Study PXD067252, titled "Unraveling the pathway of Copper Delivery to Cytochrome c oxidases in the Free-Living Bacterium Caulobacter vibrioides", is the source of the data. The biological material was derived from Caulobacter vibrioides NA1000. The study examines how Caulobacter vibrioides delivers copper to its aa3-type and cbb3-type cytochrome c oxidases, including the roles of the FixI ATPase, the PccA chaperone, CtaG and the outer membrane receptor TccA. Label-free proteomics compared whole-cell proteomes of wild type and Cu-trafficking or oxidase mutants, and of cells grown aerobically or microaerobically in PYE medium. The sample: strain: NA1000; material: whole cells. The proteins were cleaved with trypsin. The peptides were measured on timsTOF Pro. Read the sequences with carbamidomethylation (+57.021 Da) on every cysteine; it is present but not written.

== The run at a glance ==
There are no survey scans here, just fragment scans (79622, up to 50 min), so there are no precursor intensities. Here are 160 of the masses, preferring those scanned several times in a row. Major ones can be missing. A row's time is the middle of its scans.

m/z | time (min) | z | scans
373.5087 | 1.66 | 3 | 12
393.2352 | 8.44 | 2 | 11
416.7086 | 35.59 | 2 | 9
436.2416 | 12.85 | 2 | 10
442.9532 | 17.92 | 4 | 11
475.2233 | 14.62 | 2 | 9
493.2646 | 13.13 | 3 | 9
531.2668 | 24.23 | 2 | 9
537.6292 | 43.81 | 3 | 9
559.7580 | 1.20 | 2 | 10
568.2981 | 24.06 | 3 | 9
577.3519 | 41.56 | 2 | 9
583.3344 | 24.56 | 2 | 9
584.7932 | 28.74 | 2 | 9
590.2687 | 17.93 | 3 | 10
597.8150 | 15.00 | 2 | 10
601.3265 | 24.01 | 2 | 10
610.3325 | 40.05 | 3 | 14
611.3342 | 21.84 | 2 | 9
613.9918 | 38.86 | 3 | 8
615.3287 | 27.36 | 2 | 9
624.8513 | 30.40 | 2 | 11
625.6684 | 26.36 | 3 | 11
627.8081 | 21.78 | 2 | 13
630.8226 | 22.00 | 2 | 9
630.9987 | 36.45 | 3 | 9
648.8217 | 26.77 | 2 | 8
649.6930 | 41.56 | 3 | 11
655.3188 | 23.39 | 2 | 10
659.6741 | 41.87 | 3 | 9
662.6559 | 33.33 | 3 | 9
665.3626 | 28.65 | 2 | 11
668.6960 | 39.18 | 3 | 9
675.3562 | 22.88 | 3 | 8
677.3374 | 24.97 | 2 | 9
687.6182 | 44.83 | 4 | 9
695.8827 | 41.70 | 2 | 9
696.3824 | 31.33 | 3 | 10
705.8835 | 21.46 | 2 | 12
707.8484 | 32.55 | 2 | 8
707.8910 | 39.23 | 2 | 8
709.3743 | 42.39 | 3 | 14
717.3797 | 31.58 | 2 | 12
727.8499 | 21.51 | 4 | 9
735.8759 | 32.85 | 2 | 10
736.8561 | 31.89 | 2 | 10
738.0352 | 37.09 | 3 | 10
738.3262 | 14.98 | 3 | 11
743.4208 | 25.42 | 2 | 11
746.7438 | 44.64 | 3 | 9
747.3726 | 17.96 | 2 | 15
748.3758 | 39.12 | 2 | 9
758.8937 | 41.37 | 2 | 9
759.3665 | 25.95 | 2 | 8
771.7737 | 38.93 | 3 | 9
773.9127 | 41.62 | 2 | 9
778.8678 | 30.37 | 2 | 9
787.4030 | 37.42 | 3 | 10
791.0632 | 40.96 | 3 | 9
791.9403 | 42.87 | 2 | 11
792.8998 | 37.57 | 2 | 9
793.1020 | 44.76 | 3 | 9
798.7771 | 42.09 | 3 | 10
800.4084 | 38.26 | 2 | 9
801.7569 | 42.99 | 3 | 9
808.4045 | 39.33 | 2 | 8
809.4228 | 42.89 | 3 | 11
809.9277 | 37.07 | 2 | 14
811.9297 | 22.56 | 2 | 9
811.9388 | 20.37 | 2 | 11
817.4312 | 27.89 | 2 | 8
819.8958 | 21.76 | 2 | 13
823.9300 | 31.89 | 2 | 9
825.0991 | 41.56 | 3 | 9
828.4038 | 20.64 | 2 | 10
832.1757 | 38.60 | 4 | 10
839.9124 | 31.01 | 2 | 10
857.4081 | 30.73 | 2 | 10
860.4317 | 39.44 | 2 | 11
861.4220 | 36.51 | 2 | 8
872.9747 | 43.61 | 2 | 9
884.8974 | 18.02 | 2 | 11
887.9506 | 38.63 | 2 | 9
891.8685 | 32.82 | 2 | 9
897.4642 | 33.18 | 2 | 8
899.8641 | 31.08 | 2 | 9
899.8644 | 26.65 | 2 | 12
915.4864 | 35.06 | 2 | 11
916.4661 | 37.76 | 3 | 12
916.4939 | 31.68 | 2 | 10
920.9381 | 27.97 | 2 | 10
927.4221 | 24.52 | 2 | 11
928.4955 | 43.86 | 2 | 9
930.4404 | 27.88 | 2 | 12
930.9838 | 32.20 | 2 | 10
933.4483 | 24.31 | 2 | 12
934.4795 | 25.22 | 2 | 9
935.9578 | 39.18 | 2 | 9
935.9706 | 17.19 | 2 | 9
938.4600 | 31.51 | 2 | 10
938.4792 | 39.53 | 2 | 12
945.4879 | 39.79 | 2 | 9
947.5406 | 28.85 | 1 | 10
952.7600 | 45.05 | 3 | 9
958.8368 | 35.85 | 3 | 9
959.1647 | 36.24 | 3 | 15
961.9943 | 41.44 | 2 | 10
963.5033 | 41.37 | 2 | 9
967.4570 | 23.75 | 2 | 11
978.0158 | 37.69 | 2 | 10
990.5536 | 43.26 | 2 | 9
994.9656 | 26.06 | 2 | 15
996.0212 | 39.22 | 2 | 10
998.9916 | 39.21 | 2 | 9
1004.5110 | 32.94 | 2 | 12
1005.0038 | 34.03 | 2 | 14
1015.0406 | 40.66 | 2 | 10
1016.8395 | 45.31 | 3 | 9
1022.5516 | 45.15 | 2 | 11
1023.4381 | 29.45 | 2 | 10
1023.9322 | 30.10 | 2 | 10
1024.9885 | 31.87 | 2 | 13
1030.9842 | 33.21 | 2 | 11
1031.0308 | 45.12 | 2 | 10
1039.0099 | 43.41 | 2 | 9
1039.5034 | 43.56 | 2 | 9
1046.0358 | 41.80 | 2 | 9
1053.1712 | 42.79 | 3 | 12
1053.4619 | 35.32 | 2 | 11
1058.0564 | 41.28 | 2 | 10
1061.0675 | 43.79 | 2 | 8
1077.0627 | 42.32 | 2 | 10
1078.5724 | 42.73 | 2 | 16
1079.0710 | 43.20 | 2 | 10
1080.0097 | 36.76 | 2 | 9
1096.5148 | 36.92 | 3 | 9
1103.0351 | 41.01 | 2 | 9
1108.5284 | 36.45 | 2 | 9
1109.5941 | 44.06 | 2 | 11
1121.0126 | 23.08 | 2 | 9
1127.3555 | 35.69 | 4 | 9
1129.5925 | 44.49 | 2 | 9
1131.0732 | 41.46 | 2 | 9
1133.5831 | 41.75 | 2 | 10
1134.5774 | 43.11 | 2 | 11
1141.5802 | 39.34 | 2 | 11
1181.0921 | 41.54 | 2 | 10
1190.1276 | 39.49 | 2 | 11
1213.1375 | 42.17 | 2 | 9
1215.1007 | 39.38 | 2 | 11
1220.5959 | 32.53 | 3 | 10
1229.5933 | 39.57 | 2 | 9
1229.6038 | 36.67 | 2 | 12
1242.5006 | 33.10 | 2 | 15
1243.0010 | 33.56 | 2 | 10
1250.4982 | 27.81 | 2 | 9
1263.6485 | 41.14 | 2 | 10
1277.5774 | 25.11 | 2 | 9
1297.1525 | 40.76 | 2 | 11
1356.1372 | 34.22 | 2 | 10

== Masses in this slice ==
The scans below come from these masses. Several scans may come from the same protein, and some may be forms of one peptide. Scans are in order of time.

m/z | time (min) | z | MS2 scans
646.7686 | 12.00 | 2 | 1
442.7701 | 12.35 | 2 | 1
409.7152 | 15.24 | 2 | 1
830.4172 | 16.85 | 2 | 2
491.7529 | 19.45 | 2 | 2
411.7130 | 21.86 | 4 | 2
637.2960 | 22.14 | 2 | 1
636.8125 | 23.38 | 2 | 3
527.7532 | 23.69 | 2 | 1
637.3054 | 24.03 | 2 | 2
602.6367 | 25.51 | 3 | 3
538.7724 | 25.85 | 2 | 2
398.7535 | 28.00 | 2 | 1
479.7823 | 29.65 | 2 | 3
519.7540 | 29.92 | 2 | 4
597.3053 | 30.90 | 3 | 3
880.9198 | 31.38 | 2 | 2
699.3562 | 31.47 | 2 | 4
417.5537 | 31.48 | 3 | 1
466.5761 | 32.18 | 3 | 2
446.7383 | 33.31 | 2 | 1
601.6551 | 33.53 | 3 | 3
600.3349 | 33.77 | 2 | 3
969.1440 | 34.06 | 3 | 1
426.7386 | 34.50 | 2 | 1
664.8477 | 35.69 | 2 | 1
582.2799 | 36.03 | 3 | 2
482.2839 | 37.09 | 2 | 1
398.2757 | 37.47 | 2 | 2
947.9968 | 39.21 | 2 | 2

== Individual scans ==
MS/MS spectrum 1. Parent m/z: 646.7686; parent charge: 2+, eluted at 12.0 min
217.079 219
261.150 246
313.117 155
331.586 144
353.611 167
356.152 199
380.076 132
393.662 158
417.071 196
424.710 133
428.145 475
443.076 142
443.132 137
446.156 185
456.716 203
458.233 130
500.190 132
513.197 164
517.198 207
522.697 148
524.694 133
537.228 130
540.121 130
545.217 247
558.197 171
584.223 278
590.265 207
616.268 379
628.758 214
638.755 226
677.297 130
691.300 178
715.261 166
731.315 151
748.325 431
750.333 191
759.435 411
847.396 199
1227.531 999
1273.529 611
Peak assignments: 691.300 y6; 748.325 y7 +G; 847.396 y8 +V; 217.079 b2 +ES; 446.156 b4 +ND; 545.217 b5 +V; 313.117 b3-H2O; 428.145 b4-H2O; 584.223 b6-H2O
Plausible peptides:
1. ESNDVGTGDENR, good
Source protein: TonB-dependent receptor (CCNA_00598, A0A0H3C5U6)

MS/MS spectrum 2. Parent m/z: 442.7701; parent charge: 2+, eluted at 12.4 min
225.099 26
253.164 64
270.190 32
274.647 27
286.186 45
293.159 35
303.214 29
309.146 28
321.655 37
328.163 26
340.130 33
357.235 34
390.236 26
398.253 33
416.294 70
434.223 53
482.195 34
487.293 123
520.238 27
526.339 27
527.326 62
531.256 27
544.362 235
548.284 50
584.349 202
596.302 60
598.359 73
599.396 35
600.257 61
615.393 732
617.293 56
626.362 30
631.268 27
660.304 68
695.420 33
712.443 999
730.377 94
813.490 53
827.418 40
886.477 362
Peak assignments: 303.214 y2 +RK; 416.294 y3 +I; 544.362 y4 +Q; 615.393 y5 +A; 712.443 y6 +P; 813.490 y7 +T; 286.186 y2-NH3; 527.326 y4-NH3; 598.359 y5-NH3; 695.420 y6-NH3; 270.190 int IR; 398.253 int QIR
Plausible peptides:
1. ATPAQIRK, firm
Source protein: ROS/MUCR transcriptional regulator MucR1 (mucR1, A0A0H3C569)

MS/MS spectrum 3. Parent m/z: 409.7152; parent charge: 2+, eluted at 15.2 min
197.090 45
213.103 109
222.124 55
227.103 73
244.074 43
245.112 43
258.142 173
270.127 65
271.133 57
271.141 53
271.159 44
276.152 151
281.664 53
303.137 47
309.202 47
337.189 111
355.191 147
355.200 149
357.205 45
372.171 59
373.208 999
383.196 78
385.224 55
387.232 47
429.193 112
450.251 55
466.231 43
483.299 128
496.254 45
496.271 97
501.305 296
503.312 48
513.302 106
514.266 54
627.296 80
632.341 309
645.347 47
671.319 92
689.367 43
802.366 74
Peak assignments: no ion series assigned
Plausible peptides: none found

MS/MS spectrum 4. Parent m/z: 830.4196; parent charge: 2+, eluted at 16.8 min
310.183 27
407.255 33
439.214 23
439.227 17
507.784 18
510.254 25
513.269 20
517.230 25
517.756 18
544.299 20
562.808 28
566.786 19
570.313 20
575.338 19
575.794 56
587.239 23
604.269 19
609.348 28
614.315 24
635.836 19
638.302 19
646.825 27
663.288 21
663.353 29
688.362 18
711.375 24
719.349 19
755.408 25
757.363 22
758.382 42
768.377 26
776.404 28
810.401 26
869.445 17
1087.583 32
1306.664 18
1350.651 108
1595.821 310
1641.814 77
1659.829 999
Peak assignments: 439.214 y3 +EYK; 510.254 y4 +A; 407.255 b3 +RHL; 609.348 b5 +TT; 575.794 b10++; 1350.651 b12 +AE; 757.363 b13++ +Y; 566.786 b10-H2O++; 1659.829 prec
Plausible peptides:
1. RHLTTHGM[+15.9949]TVAEYK, good
Source protein: ROS/MUCR transcriptional regulator MucR1 (mucR1, A0A0H3C569)

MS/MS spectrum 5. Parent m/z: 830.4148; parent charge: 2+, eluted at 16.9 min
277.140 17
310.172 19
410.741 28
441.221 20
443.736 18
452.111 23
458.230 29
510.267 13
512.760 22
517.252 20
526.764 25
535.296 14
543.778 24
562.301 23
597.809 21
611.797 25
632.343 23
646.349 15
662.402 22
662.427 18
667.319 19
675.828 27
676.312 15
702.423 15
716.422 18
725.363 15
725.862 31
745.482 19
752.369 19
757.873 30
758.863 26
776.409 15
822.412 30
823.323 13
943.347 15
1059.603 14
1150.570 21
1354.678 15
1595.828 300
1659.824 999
Peak assignments: 310.172 y2 +YK; 752.369 y13++; 1150.570 b10; 675.828 b12++ +AE; 277.140 b2-NH3; 517.252 b9-H2O++; 667.319 b12-NH3++; 1659.824 prec
Plausible peptides:
1. RHLTTHGM[+15.9949]TVAEYK, tentative
Source protein: ROS/MUCR transcriptional regulator MucR1 (mucR1, A0A0H3C569), if the peptide is right

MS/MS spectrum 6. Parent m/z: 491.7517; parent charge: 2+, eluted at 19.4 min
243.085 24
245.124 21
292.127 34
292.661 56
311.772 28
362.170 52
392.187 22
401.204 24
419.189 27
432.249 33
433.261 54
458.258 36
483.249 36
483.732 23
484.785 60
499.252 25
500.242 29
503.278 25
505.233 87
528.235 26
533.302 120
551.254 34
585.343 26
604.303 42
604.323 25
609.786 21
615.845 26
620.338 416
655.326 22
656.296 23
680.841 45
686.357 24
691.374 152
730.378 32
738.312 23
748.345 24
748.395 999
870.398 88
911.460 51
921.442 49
Peak assignments: 432.249 y4; 533.302 y5 +T; 620.338 y6 +S; 691.374 y7 +A; 748.395 y8 +G; 911.460 y9 +Y; 292.127 b3 +AYG; 551.254 b6 +AST; 730.378 y8-H2O
Plausible peptides:
1. AYGASTLSGR, firm
Source protein: Acyltransferase (CCNA_03052, A0A0H3CDT5)

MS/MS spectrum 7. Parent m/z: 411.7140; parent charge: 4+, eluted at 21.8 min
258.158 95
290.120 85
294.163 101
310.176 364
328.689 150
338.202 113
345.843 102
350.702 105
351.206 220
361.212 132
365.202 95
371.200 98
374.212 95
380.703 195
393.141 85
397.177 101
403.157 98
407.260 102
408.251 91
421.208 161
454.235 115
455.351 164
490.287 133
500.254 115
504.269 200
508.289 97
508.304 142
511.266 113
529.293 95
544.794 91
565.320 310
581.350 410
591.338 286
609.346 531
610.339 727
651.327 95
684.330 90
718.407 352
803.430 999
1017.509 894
Peak assignments: 310.176 y2 +YK; 421.208 y7++; 294.163 b2 +RH; 508.304 b4 +LT; 609.346 b5 +T; 803.430 b7 +HG; 345.843 b9+++ +MT; 490.287 b4-H2O; 591.338 b5-H2O; 1017.509 b9-H2O; 581.350 a5
Plausible peptides:
1. RHLTTHGMTVAEYK, good
Source protein: ROS/MUCR transcriptional regulator MucR1 (mucR1, A0A0H3C569)

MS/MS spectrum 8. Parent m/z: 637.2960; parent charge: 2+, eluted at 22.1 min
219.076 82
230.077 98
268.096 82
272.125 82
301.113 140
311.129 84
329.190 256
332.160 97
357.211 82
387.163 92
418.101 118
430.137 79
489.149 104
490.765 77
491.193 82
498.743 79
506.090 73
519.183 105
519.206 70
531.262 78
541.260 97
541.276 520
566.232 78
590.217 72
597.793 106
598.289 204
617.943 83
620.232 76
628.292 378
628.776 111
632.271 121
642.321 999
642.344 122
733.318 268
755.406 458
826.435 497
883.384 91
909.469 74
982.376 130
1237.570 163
Peak assignments: 329.190 y3 +GPR; 541.276 y5 +PD; 642.321 y6 +T; 755.406 y7 +I; 826.435 y8 +A; 230.077 b3 +DGG; 301.113 b4 +A; 519.183 b6 +M[+15.9949]A; 632.271 b7 +I; 733.318 b8 +T; 430.137 b5-H2O; 491.193 a6; 628.292 prec-H2O++; 628.776 prec-NH3++
Plausible peptides:
1. DGGAM[+15.9949]AITPDGPR, firm
Source protein: Lysophospholipid acyltransferase (CCNA_00306, A0A0H3C491)

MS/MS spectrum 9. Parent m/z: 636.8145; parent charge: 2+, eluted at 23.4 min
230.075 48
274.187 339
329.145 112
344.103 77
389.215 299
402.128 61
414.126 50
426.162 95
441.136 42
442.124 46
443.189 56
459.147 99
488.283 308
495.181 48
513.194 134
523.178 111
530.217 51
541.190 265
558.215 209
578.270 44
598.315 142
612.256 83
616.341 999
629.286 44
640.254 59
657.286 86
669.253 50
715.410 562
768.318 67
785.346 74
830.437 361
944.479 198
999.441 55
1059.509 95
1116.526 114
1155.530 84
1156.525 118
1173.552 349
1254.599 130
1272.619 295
Peak assignments: 274.187 y2 +VR; 389.215 y3 +D; 488.283 y4 +V; 616.341 y5 +Q; 715.410 y6 +V; 830.437 y7 +D; 944.479 y8 +N; 1059.509 y9 +D; 1116.526 y10 +G; 1173.552 y11 +G; 329.145 b4; 443.189 b5 +N; 558.215 b6 +D; 657.286 b7 +V; 785.346 b8 +Q; 999.441 b10 +VD; 1155.530 y11-H2O; 1156.525 y11-NH3; 578.270 y11-H2O++; 426.162 b5-NH3; 541.190 b6-NH3; 640.254 b7-NH3; 768.318 b8-NH3; 629.286 a7; 1272.619 prec; 402.128 int GDND
Plausible peptides:
1. VGGDNDVQVDVR, firm
Source protein: Nitrogen assimilation regulatory protein ntrX (ntrX, A0A0H3C963)

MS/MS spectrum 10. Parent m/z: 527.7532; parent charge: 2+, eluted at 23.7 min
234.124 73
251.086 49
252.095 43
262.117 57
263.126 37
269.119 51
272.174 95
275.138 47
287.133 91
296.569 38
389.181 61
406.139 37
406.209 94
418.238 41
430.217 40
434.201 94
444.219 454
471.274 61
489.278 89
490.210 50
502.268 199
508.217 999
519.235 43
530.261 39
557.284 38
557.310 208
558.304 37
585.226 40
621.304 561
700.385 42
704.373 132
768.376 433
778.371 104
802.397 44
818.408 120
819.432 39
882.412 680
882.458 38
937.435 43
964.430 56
Peak assignments: 508.217 y4; 621.304 y5 +I; 768.376 y6 +F; 882.412 y7 +N; 287.133 b3 +TAN; 434.201 b4 +F; 444.219 y4-CH4SO; 490.210 y4-H2O; 704.373 y6-CH4SO; 818.408 y7-CH4SO; 530.261 b5-NH3; 406.209 a4; 519.235 prec-NH3++; 234.124 int NF-CO; 262.117 int NF
Plausible peptides:
1. TANFIGM[+15.9949]ER, firm
Source protein: Nitrogen assimilation regulatory protein ntrX (ntrX, A0A0H3C963)

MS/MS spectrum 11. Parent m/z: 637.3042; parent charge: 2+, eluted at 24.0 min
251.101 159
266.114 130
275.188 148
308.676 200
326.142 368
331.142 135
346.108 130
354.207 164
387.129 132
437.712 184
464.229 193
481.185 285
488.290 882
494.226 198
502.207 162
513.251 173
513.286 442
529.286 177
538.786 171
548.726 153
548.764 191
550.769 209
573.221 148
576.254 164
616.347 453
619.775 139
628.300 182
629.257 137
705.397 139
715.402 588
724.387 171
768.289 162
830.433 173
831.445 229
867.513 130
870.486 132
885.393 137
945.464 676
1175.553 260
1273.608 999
Against scan 9, the neutral mass is about 0.98 Da heavier. The peaks in common include that scan's y4, y5, y6 and y7. Moved by the same mass: scan 9's y8 to 945.464.
Peak assignments: 488.290 y4; 616.347 y5 +Q; 715.402 y6 +V; 830.433 y7 +D; 945.464 y8 +N[+0.9840]; 885.393 b9; 464.229 y8-H2O++; 628.300 prec-H2O++; 1273.608 prec
Plausible peptides:
1. VGGDN[+0.9840]DVQVDVR, firm
Source protein: Nitrogen assimilation regulatory protein ntrX (ntrX, A0A0H3C963)

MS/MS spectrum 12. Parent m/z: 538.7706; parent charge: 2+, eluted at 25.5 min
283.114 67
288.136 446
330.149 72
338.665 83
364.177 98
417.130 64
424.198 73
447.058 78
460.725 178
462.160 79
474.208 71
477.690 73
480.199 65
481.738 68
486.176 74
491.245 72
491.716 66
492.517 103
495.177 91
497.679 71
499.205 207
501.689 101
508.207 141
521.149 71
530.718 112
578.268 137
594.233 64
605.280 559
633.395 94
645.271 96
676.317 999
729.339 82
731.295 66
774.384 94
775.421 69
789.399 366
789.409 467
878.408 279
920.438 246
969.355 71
Peak assignments: 605.280 y5; 676.317 y6 +A; 338.665 y6++; 789.399 y7 +L; 920.438 y8 +M; 460.725 y8++; 288.136 b3 +GVM; 474.208 y4-NH3; 330.149 y6-NH3++
Plausible peptides:
1. GVMLANQGMR, firm
Source protein: Cation/multidrug efflux pump acrB4 (acrB4, A0A0H3C9A9)

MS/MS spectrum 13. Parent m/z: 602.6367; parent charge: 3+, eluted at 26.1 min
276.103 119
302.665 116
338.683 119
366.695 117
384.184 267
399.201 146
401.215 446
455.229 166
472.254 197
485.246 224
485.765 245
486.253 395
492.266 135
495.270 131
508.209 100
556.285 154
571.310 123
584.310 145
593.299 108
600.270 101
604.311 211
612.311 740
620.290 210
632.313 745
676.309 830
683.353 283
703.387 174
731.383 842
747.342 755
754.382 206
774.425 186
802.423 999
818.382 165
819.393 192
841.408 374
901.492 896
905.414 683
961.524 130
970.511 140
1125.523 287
Peak assignments: 401.215 y3 +PER; 472.254 y4 +A; 676.309 y6 +GM[+15.9949]; 747.342 y7 +A; 818.382 y8 +A; 905.414 y9 +S; 485.246 b4; 632.313 b5 +F; 731.383 b6 +V; 802.423 b7 +A; 901.492 b8 +V; 384.184 y3-NH3; 455.229 y4-NH3; 612.311 y6-CH4SO; 754.382 y8-CH4SO; 970.511 b9-H2O; 485.765 b9-H2O++; 486.253 b9-NH3++; 703.387 a6; 774.425 a7; 276.103 int AGM[+15.9949]
Plausible peptides:
1. ARQEFVAVSAAGM[+15.9949]APER, firm
Source protein: Nitrogen assimilation regulatory protein ntrX (ntrX, A0A0H3C963)

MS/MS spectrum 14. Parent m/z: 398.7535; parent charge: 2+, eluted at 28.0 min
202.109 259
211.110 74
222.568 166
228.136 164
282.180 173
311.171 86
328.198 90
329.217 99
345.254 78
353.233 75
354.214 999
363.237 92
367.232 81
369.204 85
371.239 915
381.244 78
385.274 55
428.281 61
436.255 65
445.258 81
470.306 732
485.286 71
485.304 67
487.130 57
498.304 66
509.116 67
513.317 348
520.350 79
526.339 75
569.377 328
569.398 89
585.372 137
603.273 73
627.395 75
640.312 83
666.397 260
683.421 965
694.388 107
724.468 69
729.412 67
Peak assignments: 371.239 y3 +PVR; 470.306 y4 +V; 569.377 y5 +V; 683.421 y6 +N; 228.136 b2 +LN; 354.214 y3-NH3; 666.397 y6-NH3; 211.110 b2-NH3
Plausible peptides:
1. LNVVPVR, good
Source protein: Nitrogen assimilation regulatory protein ntrX (ntrX, A0A0H3C963)

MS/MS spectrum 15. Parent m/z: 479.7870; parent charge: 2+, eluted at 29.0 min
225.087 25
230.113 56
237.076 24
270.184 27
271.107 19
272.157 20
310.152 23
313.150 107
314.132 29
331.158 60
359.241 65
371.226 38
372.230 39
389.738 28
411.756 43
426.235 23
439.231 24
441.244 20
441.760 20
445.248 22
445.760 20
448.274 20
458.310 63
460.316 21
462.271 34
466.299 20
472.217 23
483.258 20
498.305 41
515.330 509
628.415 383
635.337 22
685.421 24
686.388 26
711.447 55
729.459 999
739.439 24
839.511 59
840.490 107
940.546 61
Peak assignments: 359.241 y3 +LAR; 458.310 y4 +V; 515.330 y5 +G; 628.415 y6 +L; 729.459 y7 +T; 230.113 b2 +TQ; 331.158 b3 +T; 498.305 y5-NH3; 711.447 y7-H2O; 839.511 y8-H2O; 840.490 y8-NH3; 313.150 b3-H2O; 314.132 b3-NH3; 426.235 b4-H2O; 483.258 b5-H2O; 371.226 int TLGV
Plausible peptides:
1. TQTLGVLAR, firm
Source protein: Endoribonuclease L-PSP (CCNA_01143, A0A0H3C8R2)

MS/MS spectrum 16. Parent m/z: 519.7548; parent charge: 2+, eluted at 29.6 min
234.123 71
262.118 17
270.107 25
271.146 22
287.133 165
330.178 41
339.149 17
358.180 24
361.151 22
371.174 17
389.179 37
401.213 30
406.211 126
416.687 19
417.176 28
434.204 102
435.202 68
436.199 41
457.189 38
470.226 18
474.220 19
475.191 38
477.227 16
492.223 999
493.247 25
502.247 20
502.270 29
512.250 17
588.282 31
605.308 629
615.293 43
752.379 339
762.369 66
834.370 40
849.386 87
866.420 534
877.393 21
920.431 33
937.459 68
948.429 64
Against scan 10, this peptide measures about 16.00 Da lighter. The peaks in common include that scan's b3 and b4. Moved by the same mass: scan 10's y4 to 492.223, y5 to 605.308, y6 to 752.379, y7 to 866.420.
Peak assignments: 435.202 y3 +MER; 492.223 y4 +G; 605.308 y5 +I; 752.379 y6 +F; 866.420 y7 +N; 937.459 y8 +A; 287.133 b3 +TAN; 434.204 b4 +F; 588.282 y5-NH3; 849.386 y7-NH3; 920.431 y8-NH3; 270.107 b3-NH3; 417.176 b4-NH3; 406.211 a4; 234.123 int NF-CO; 262.118 int NF
Plausible peptides:
1. TANFIGMER, firm
Source protein: Nitrogen assimilation regulatory protein ntrX (ntrX, A0A0H3C963)

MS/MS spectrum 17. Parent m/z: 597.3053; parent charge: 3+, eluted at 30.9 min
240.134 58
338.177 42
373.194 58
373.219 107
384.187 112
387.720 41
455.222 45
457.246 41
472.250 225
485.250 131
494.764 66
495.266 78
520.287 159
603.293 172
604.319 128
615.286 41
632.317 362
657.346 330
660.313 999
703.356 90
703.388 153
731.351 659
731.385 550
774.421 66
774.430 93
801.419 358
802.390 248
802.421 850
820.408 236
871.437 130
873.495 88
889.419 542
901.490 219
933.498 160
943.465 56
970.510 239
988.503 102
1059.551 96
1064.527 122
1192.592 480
Compared with scan 13, the neutral mass is about 15.99 Da lighter. Shared peaks include scan 13's b4, b5, b6, b7, b8 and y4. Moved by the same mass: that scan's y6 to 660.313, y7 to 731.351, y8 to 802.390, y9 to 889.419.
Peak assignments: 472.250 y4; 603.293 y5 +M; 660.313 y6 +G; 731.351 y7 +A; 802.390 y8 +A; 889.419 y9 +S; 485.250 b4; 632.317 b5 +F; 731.385 b6 +V; 802.421 b7 +A; 901.490 b8 +V; 494.764 b9++ +S; 1059.551 b10 +A; 384.187 y3-NH3; 455.222 y4-NH3; 615.286 b5-NH3; 970.510 b9-H2O; 604.319 a5; 703.388 a6; 774.430 a7; 873.495 a8; 495.266 b9++ isotope
Plausible peptides:
1. ARQEFVAVSAAGMAPER, firm
Source protein: Nitrogen assimilation regulatory protein ntrX (ntrX, A0A0H3C963)
Another precursor seems to contribute: GAMLYHFPTR, 2+, precursor 596.80. Ions: 373.219 y3; 520.287 y4; 657.346 y5; 820.408 y6; 933.498 y7

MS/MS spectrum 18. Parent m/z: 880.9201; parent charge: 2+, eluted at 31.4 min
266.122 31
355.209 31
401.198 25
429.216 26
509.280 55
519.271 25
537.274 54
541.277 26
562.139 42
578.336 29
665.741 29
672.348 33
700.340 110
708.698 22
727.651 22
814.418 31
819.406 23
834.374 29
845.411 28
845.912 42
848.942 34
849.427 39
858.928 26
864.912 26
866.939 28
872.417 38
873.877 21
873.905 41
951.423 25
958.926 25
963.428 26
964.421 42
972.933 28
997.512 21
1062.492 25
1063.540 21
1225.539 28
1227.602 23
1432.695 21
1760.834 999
Peak assignments: 845.411 y15++; 266.122 b3 +AHG; 537.274 b6 +GTL; 700.340 b7 +Y; 1227.602 b12; 355.209 y3-CH4SO; 401.198 y3-H2O; 519.271 b6-H2O; 509.280 a6; 672.348 a7; 872.417 prec-NH3++; 1760.834 prec; 845.912 y15++ isotope
Plausible peptides:
1. AHGGTLYLDEVADM[+15.9949]PR, good
Source protein: Nitrogen assimilation regulatory protein ntrX (ntrX, A0A0H3C963)

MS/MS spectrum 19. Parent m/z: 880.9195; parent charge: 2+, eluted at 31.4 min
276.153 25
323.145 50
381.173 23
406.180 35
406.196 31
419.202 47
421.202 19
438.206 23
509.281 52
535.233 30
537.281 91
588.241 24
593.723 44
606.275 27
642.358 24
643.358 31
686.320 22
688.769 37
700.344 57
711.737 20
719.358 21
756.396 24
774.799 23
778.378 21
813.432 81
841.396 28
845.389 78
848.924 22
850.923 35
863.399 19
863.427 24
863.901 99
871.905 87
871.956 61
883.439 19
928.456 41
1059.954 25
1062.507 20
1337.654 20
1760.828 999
Peak assignments: 419.202 y3 +M[+15.9949]PR; 1337.654 y11; 845.389 y15++; 323.145 b4; 537.281 b6 +TL; 700.344 b7 +Y; 813.432 b8 +L; 928.456 b9 +D; 588.241 y5-NH3; 686.320 y6-H2O; 406.180 b5-H2O; 509.281 a6; 848.924 prec-CH4SO++; 871.905 prec-H2O++; 1760.828 prec
Plausible peptides:
1. AHGGTLYLDEVADM[+15.9949]PR, firm
Source protein: Nitrogen assimilation regulatory protein ntrX (ntrX, A0A0H3C963)

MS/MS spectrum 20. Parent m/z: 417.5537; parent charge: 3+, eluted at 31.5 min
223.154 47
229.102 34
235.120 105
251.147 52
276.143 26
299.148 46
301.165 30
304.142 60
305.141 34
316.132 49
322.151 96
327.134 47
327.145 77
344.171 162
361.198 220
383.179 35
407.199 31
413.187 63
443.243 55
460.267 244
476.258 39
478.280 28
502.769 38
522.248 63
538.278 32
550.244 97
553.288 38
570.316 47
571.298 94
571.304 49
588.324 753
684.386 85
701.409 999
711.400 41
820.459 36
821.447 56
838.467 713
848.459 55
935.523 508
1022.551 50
Peak assignments: 361.198 y2 +WR; 460.267 y3 +V; 588.324 y4 +Q; 701.409 y5 +L; 838.467 y6 +H; 935.523 y7 +P; 1022.551 y8 +S; 229.102 b2 +PM; 316.132 b3 +S; 413.187 b4 +P; 550.244 b5 +H; 344.171 y2-NH3; 443.243 y3-NH3; 570.316 y4-H2O; 571.298 y4-NH3; 684.386 y5-NH3; 821.447 y6-NH3; 502.769 y8-H2O++; 522.248 a5; 235.120 int PH; 304.142 int SPH-H2O; 322.151 int SPH; 478.280 int HLQV
Plausible peptides:
1. PMSPHLQVWR, firm
Source protein: Succinate dehydrogenase cytochrome b556 subunit (sdhC, A0A0H3CDW7)

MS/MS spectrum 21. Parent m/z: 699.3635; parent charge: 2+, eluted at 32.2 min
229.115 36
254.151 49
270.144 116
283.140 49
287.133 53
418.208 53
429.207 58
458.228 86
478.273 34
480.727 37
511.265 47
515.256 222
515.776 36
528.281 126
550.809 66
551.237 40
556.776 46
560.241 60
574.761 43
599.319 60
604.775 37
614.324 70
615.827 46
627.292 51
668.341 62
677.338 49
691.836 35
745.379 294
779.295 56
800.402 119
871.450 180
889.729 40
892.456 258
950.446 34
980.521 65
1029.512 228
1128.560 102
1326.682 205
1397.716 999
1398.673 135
Peak assignments: 418.208 y3 +QDR; 745.379 y6 +VLD; 892.456 y7 +F; 1029.512 y8 +H; 515.256 y8++; 1128.560 y9 +V; 1326.682 y11 +PT; 270.144 b3 +APT; 980.521 b9; 1397.716 prec
Plausible peptides:
1. APTVHFVLDQDR, firm
Source protein: Cation/multidrug efflux pump acrB4 (acrB4, A0A0H3C9A9)

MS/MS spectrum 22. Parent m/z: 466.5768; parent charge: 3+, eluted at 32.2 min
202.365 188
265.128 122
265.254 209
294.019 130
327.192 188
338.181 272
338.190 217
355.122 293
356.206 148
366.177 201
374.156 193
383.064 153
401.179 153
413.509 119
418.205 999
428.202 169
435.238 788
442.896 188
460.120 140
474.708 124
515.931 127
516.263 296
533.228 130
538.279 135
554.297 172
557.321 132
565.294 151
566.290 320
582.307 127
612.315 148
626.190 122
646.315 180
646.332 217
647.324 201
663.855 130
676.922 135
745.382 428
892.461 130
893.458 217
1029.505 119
The same neutral mass as scan 21, at another charge and at about the same time. Shared peaks include scan 21's y3, y6, y7 and y8.
Peak assignments: 418.205 y3 +QDR; 533.228 y4 +D; 646.315 y5 +L; 745.382 y6 +V; 892.461 y7 +F; 1029.505 y8 +H; 663.855 y11++ +PTV; 442.896 y11+++; 612.315 b11++; 401.179 y3-NH3; 338.181 int TVH; 435.238 int PTVH; 582.307 int PTVHF
Plausible peptides:
1. APTVHFVLDQDR, firm
Source protein: Cation/multidrug efflux pump acrB4 (acrB4, A0A0H3C9A9)

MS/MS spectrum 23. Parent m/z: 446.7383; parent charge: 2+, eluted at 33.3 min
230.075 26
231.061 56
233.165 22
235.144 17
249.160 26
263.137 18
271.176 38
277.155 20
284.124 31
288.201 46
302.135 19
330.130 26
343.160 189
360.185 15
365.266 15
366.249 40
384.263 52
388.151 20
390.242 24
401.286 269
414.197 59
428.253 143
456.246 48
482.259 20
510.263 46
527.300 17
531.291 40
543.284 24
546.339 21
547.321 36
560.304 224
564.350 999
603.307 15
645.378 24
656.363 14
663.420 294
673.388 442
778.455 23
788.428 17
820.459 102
Peak assignments: no ion series assigned
Plausible peptides: unidentified

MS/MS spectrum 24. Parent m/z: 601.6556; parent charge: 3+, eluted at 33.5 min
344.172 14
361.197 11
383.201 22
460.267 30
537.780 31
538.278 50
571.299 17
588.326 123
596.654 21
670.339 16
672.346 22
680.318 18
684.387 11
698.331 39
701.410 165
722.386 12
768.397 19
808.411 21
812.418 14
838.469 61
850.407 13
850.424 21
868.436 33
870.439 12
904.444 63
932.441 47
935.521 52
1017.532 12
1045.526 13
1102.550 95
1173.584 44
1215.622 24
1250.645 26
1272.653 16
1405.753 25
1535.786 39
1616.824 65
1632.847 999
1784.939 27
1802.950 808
Compared with scan 20, the neutral mass is about 552.31 Da heavier. Recurring here: scan 20's y2, y3, y4, y5, y6 and y7. Shifted by that mass: that scan's b3 to 868.436 (b8 here), b5 to 1102.550 (b10 here).
Peak assignments: 361.197 y2 +WR; 460.267 y3 +V; 588.326 y4 +Q; 701.410 y5 +L; 838.469 y6 +H; 935.521 y7 +P; 1250.645 y10 +PMS; 1535.786 y12 +ER; 768.397 y12++; 1632.847 y13 +P; 868.436 b8; 1102.550 b10 +PH; 1215.622 b11 +L; 672.346 b12++ +Q; 344.172 y2-NH3; 571.299 y4-NH3; 684.387 y5-NH3; 808.411 y13-NH3++; 850.424 b8-H2O; 1802.950 prec; 383.201 int PER; 698.331 int PERPMS
Plausible peptides:
1. GLPERPMSPHLQVWR, firm
Source protein: Succinate dehydrogenase cytochrome b556 subunit (sdhC, A0A0H3CDW7)

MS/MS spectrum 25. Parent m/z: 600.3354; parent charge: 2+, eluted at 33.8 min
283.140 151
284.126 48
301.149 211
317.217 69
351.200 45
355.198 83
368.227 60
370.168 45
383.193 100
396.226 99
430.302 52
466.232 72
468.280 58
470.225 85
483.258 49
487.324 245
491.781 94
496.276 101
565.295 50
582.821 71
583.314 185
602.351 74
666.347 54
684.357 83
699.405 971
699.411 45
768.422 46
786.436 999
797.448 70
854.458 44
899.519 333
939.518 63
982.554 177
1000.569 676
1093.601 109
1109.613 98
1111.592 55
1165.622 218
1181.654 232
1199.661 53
Peak assignments: 317.217 y3 +IGK; 430.302 y4 +L; 487.324 y5 +G; 602.351 y6 +D; 699.405 y7 +P; 786.436 y8 +S; 899.519 y9 +L; 1000.569 y10 +T; 301.149 b3 +AQT; 768.422 y8-H2O; 982.554 y10-H2O; 491.781 y10-H2O++; 1111.592 y11-NH3; 283.140 b3-H2O; 284.126 b3-NH3; 396.226 b4-H2O; 483.258 b5-H2O; 1199.661 prec; 383.193 int PDGL; 496.276 int PDGLI
Plausible peptides:
1. AQTLSPDGLIGK, firm
Source protein: Nitrogen assimilation regulatory protein ntrX (ntrX, A0A0H3C963)

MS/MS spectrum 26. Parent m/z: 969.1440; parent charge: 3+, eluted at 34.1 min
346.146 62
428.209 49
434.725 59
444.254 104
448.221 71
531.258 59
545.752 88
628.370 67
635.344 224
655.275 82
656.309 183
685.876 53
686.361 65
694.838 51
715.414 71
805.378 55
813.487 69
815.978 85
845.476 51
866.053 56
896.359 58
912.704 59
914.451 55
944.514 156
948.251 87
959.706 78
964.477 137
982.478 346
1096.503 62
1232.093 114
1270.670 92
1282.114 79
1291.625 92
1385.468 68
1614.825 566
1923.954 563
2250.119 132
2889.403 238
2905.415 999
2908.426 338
Peak assignments: 444.254 y4; 628.370 y6 +AI; 715.414 y7 +S; 944.514 y9 +TQ; 635.344 y12++ +PDL; 685.876 y13++ +T; 1614.825 y15 +PM[+15.9949]; 1923.954 y18 +PPD; 2250.119 y22; 448.221 b4; 656.309 b6 +HA; 982.478 b10; 1291.625 b13 +PPD; 694.838 b14++ +P; 1282.114 b25++; 964.477 b10-H2O; 531.258 b11-H2O++; 2905.415 prec; 346.146 int PM[+15.9949]T; 655.275 int PPDPM[+15.9949]T
Plausible peptides:
1. AFTQHAPAASPPDPM[+15.9949]TPDLTQSAITPAR, good
Source protein: Sulfate adenylyltransferase subunit 2 (cysD, A0A0H3C6X6)

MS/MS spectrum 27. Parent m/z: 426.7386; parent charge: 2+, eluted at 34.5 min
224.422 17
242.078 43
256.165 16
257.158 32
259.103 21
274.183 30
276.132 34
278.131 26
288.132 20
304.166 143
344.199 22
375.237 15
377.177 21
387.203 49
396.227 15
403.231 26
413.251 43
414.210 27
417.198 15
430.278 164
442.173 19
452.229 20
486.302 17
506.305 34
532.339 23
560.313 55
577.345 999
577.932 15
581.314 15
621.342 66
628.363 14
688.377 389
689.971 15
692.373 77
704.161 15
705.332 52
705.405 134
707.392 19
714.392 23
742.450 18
Peak assignments: 274.183 y2 +VR; 430.278 y4 +GV; 577.345 y5 +F; 705.405 y6 +Q; 276.132 b2 +FQ; 257.158 y2-NH3; 413.251 y4-NH3; 560.313 y5-NH3; 688.377 y6-NH3; 259.103 b2-NH3; 256.165 int GVV; 304.166 int FGV; 403.231 int FGVV
Plausible peptides:
1. FQFGVVR, firm
Source protein: Acyltransferase (CCNA_03052, A0A0H3CDT5)

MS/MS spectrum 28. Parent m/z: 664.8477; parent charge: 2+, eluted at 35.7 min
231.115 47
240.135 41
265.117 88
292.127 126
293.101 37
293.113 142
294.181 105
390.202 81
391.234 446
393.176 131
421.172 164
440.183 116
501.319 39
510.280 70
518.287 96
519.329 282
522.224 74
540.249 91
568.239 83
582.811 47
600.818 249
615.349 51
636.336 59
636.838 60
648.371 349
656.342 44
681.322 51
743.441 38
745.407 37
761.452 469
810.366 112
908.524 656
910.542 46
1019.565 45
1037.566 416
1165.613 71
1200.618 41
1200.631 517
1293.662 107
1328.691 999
Peak assignments: 294.181 y2 +FK; 391.234 y3 +P; 519.329 y4 +K; 648.371 y5 +E; 761.452 y6 +L; 908.524 y7 +F; 1037.566 y8 +E; 1200.631 y9 +Y; 600.818 y9++; 636.336 y10++ +A; 292.127 b3 +GAY; 421.172 b4 +E; 568.239 b5 +F; 681.322 b6 +L; 810.366 b7 +E; 501.319 y4-H2O; 743.441 y6-H2O; 510.280 y8-H2O++; 393.176 a4; 540.249 a5; 1328.691 prec; 265.117 int YE-CO; 293.113 int YE; 390.202 int EFL; 440.183 int YEF; 636.838 y10++ isotope
Plausible peptides:
1. GAYEFLEKPFK, firm
Source protein: Nitrogen assimilation regulatory protein ntrX (ntrX, A0A0H3C963)

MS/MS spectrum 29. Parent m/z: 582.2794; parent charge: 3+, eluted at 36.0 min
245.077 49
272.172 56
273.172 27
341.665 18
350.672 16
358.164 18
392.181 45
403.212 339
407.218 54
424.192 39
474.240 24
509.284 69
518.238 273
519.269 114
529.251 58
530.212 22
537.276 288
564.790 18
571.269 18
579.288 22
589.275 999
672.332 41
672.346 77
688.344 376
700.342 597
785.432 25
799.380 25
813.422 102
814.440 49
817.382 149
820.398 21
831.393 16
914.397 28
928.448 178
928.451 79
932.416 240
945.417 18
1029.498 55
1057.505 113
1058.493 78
Relative to scan 19, the neutral mass is about 16.01 Da lighter. Shared peaks include scan 19's b6, b7, b8 and b9.
Peak assignments: 272.172 y2 +PR; 403.212 y3 +M; 518.238 y4 +D; 589.275 y5 +A; 688.344 y6 +V; 817.382 y7 +E; 932.416 y8 +D; 424.192 b5; 537.276 b6 +L; 700.342 b7 +Y; 350.672 b7++; 813.422 b8 +L; 407.218 b8++; 928.451 b9 +D; 1057.505 b10 +E; 529.251 b10++; 571.269 y5-H2O; 799.380 y7-H2O; 914.397 y8-H2O; 519.269 b6-H2O; 341.665 b7-H2O++; 509.284 a6; 672.346 a7; 785.432 a8; 1029.498 a10; 245.077 int DE; 392.181 int YLD
Plausible peptides:
1. AHGGTLYLDEVADMPR, firm
Source protein: Nitrogen assimilation regulatory protein ntrX (ntrX, A0A0H3C963)

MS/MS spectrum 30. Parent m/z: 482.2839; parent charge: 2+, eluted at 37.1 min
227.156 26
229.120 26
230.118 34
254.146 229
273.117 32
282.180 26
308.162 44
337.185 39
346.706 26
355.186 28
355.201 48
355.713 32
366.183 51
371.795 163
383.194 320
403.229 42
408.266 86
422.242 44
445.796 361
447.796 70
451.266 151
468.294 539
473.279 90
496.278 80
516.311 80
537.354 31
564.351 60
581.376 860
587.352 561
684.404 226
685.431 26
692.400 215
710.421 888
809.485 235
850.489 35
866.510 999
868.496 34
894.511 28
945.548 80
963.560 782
Peak assignments: no ion series assigned
Plausible peptides: unknown

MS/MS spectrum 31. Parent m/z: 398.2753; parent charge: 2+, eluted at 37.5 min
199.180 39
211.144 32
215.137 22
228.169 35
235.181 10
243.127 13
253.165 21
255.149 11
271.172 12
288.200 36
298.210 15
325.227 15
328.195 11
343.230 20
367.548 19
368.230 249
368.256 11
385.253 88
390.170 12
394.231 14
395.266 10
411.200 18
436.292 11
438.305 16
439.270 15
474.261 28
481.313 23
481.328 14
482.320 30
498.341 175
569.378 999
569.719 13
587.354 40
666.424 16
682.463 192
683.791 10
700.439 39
Peak assignments: 288.200 y2 +LR; 385.253 y3 +P; 498.341 y4 +L; 569.378 y5 +A; 682.463 y6 +I; 298.210 b3 +IIA; 271.172 y2-NH3; 368.230 y3-NH3; 481.313 y4-NH3; 199.180 a2; 211.144 int LP; 395.266 int IALP
Plausible peptides:
1. IIALPLR, good
Source protein: Nitrogen assimilation regulatory protein ntrX (ntrX, A0A0H3C963)

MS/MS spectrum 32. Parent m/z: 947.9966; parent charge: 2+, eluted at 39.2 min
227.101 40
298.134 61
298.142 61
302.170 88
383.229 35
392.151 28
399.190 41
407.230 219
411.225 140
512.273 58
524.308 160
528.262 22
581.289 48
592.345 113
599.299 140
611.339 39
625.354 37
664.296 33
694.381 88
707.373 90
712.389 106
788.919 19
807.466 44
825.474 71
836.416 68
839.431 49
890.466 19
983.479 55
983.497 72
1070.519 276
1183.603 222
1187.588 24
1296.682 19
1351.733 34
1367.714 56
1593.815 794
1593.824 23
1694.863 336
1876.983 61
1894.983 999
Peak assignments: 407.230 y3 +PYK; 592.345 y5 +GK; 707.373 y6 +D; 836.416 y7 +E; 983.479 y8 +F; 1070.519 y9 +S; 1183.603 y10 +I; 1296.682 y11 +L; 1367.714 y12 +A; 1593.815 y14 +PE; 1694.863 y15 +T; 302.170 b3 +SIT; 528.262 b5 +PE; 599.299 b6 +A; 712.389 b7 +L; 825.474 b8 +I; 839.431 y15-NH3++; 581.289 b6-H2O; 694.381 b7-H2O; 807.466 b8-H2O; 1894.983 prec; 227.101 int PE; 298.142 int PEA; 399.190 int TPEA; 411.225 int PEAL; 524.308 int PEALI; 611.339 int PEALIS
Plausible peptides:
1. SITPEALISFEDGKPYK, firm
Source protein: ROS/MUCR transcriptional regulator MucR1 (mucR1, A0A0H3C569)

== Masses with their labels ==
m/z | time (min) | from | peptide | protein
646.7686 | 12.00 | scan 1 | ESNDVGTGDENR | TonB-dependent receptor (A0A0H3C5U6)
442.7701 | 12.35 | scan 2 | ATPAQIRK | mucR1
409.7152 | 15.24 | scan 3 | no label | -
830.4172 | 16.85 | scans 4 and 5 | RHLTTHGM[+15.9949]TVAEYK | mucR1
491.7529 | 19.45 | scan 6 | AYGASTLSGR | Acyltransferase (A0A0H3CDT5)
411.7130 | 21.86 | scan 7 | RHLTTHGMTVAEYK | mucR1
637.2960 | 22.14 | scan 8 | DGGAM[+15.9949]AITPDGPR | Lysophospholipid acyltransferase (A0A0H3C491)
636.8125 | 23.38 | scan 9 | VGGDNDVQVDVR | ntrX
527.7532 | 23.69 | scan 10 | TANFIGM[+15.9949]ER | ntrX
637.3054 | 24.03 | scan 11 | VGGDN[+0.9840]DVQVDVR | ntrX
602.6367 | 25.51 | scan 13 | ARQEFVAVSAAGM[+15.9949]APER | ntrX
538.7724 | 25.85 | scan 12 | GVMLANQGMR | acrB4
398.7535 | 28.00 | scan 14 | LNVVPVR | ntrX
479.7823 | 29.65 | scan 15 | TQTLGVLAR | Endoribonuclease L-PSP (A0A0H3C8R2)
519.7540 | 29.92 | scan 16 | TANFIGMER | ntrX
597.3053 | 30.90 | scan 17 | ARQEFVAVSAAGMAPER | ntrX
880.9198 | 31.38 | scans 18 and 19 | AHGGTLYLDEVADM[+15.9949]PR | ntrX
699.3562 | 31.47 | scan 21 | APTVHFVLDQDR | acrB4
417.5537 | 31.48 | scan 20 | PMSPHLQVWR | sdhC
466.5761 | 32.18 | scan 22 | APTVHFVLDQDR | acrB4
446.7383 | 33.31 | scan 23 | no label | -
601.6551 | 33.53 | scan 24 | GLPERPMSPHLQVWR | sdhC
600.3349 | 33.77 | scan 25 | AQTLSPDGLIGK | ntrX
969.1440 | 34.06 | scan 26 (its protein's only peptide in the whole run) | AFTQHAPAASPPDPM[+15.9949]TPDLTQSAITPAR | cysD (rests on one peptide)
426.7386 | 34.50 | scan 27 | FQFGVVR | Acyltransferase (A0A0H3CDT5)
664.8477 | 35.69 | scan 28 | GAYEFLEKPFK | ntrX
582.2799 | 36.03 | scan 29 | AHGGTLYLDEVADMPR | ntrX
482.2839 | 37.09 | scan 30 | no label | -
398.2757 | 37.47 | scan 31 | IIALPLR | ntrX
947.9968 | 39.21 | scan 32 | SITPEALISFEDGKPYK | mucR1

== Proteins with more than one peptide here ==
- Scans 2, 4, 7 and 32: 3 peptides of ROS/MUCR transcriptional regulator MucR1 (mucR1, A0A0H3C569). These scans cover residues 57-81 and 85-98 of its 142 residues. Scan 5 may belong here too.
- Scans 6 and 27: 2 peptides of Acyltransferase (CCNA_03052, A0A0H3CDT5). These scans cover residues 90-99 and 227-233 of its 390 residues.
- Scans 9, 10, 11, 13, 14, 16, 17, 18, 19, 25, 28, 29 and 31: 8 peptides of Nitrogen assimilation regulatory protein ntrX (ntrX, A0A0H3C963). These scans cover residues 98-108, 134-145, 190-206, 230-245, 263-274, 300-306, 402-408 and 433-441 of its 462 residues.
- Scans 12, 21 and 22: 2 peptides of Cation/multidrug efflux pump acrB4 (acrB4, A0A0H3C9A9). These scans cover residues 687-696 and 706-717 of its 1032 residues.
- Scans 20 and 24: 2 peptides of Succinate dehydrogenase cytochrome b556 subunit (sdhC, A0A0H3CDW7). These scans cover residues 7-21 of its 135 residues.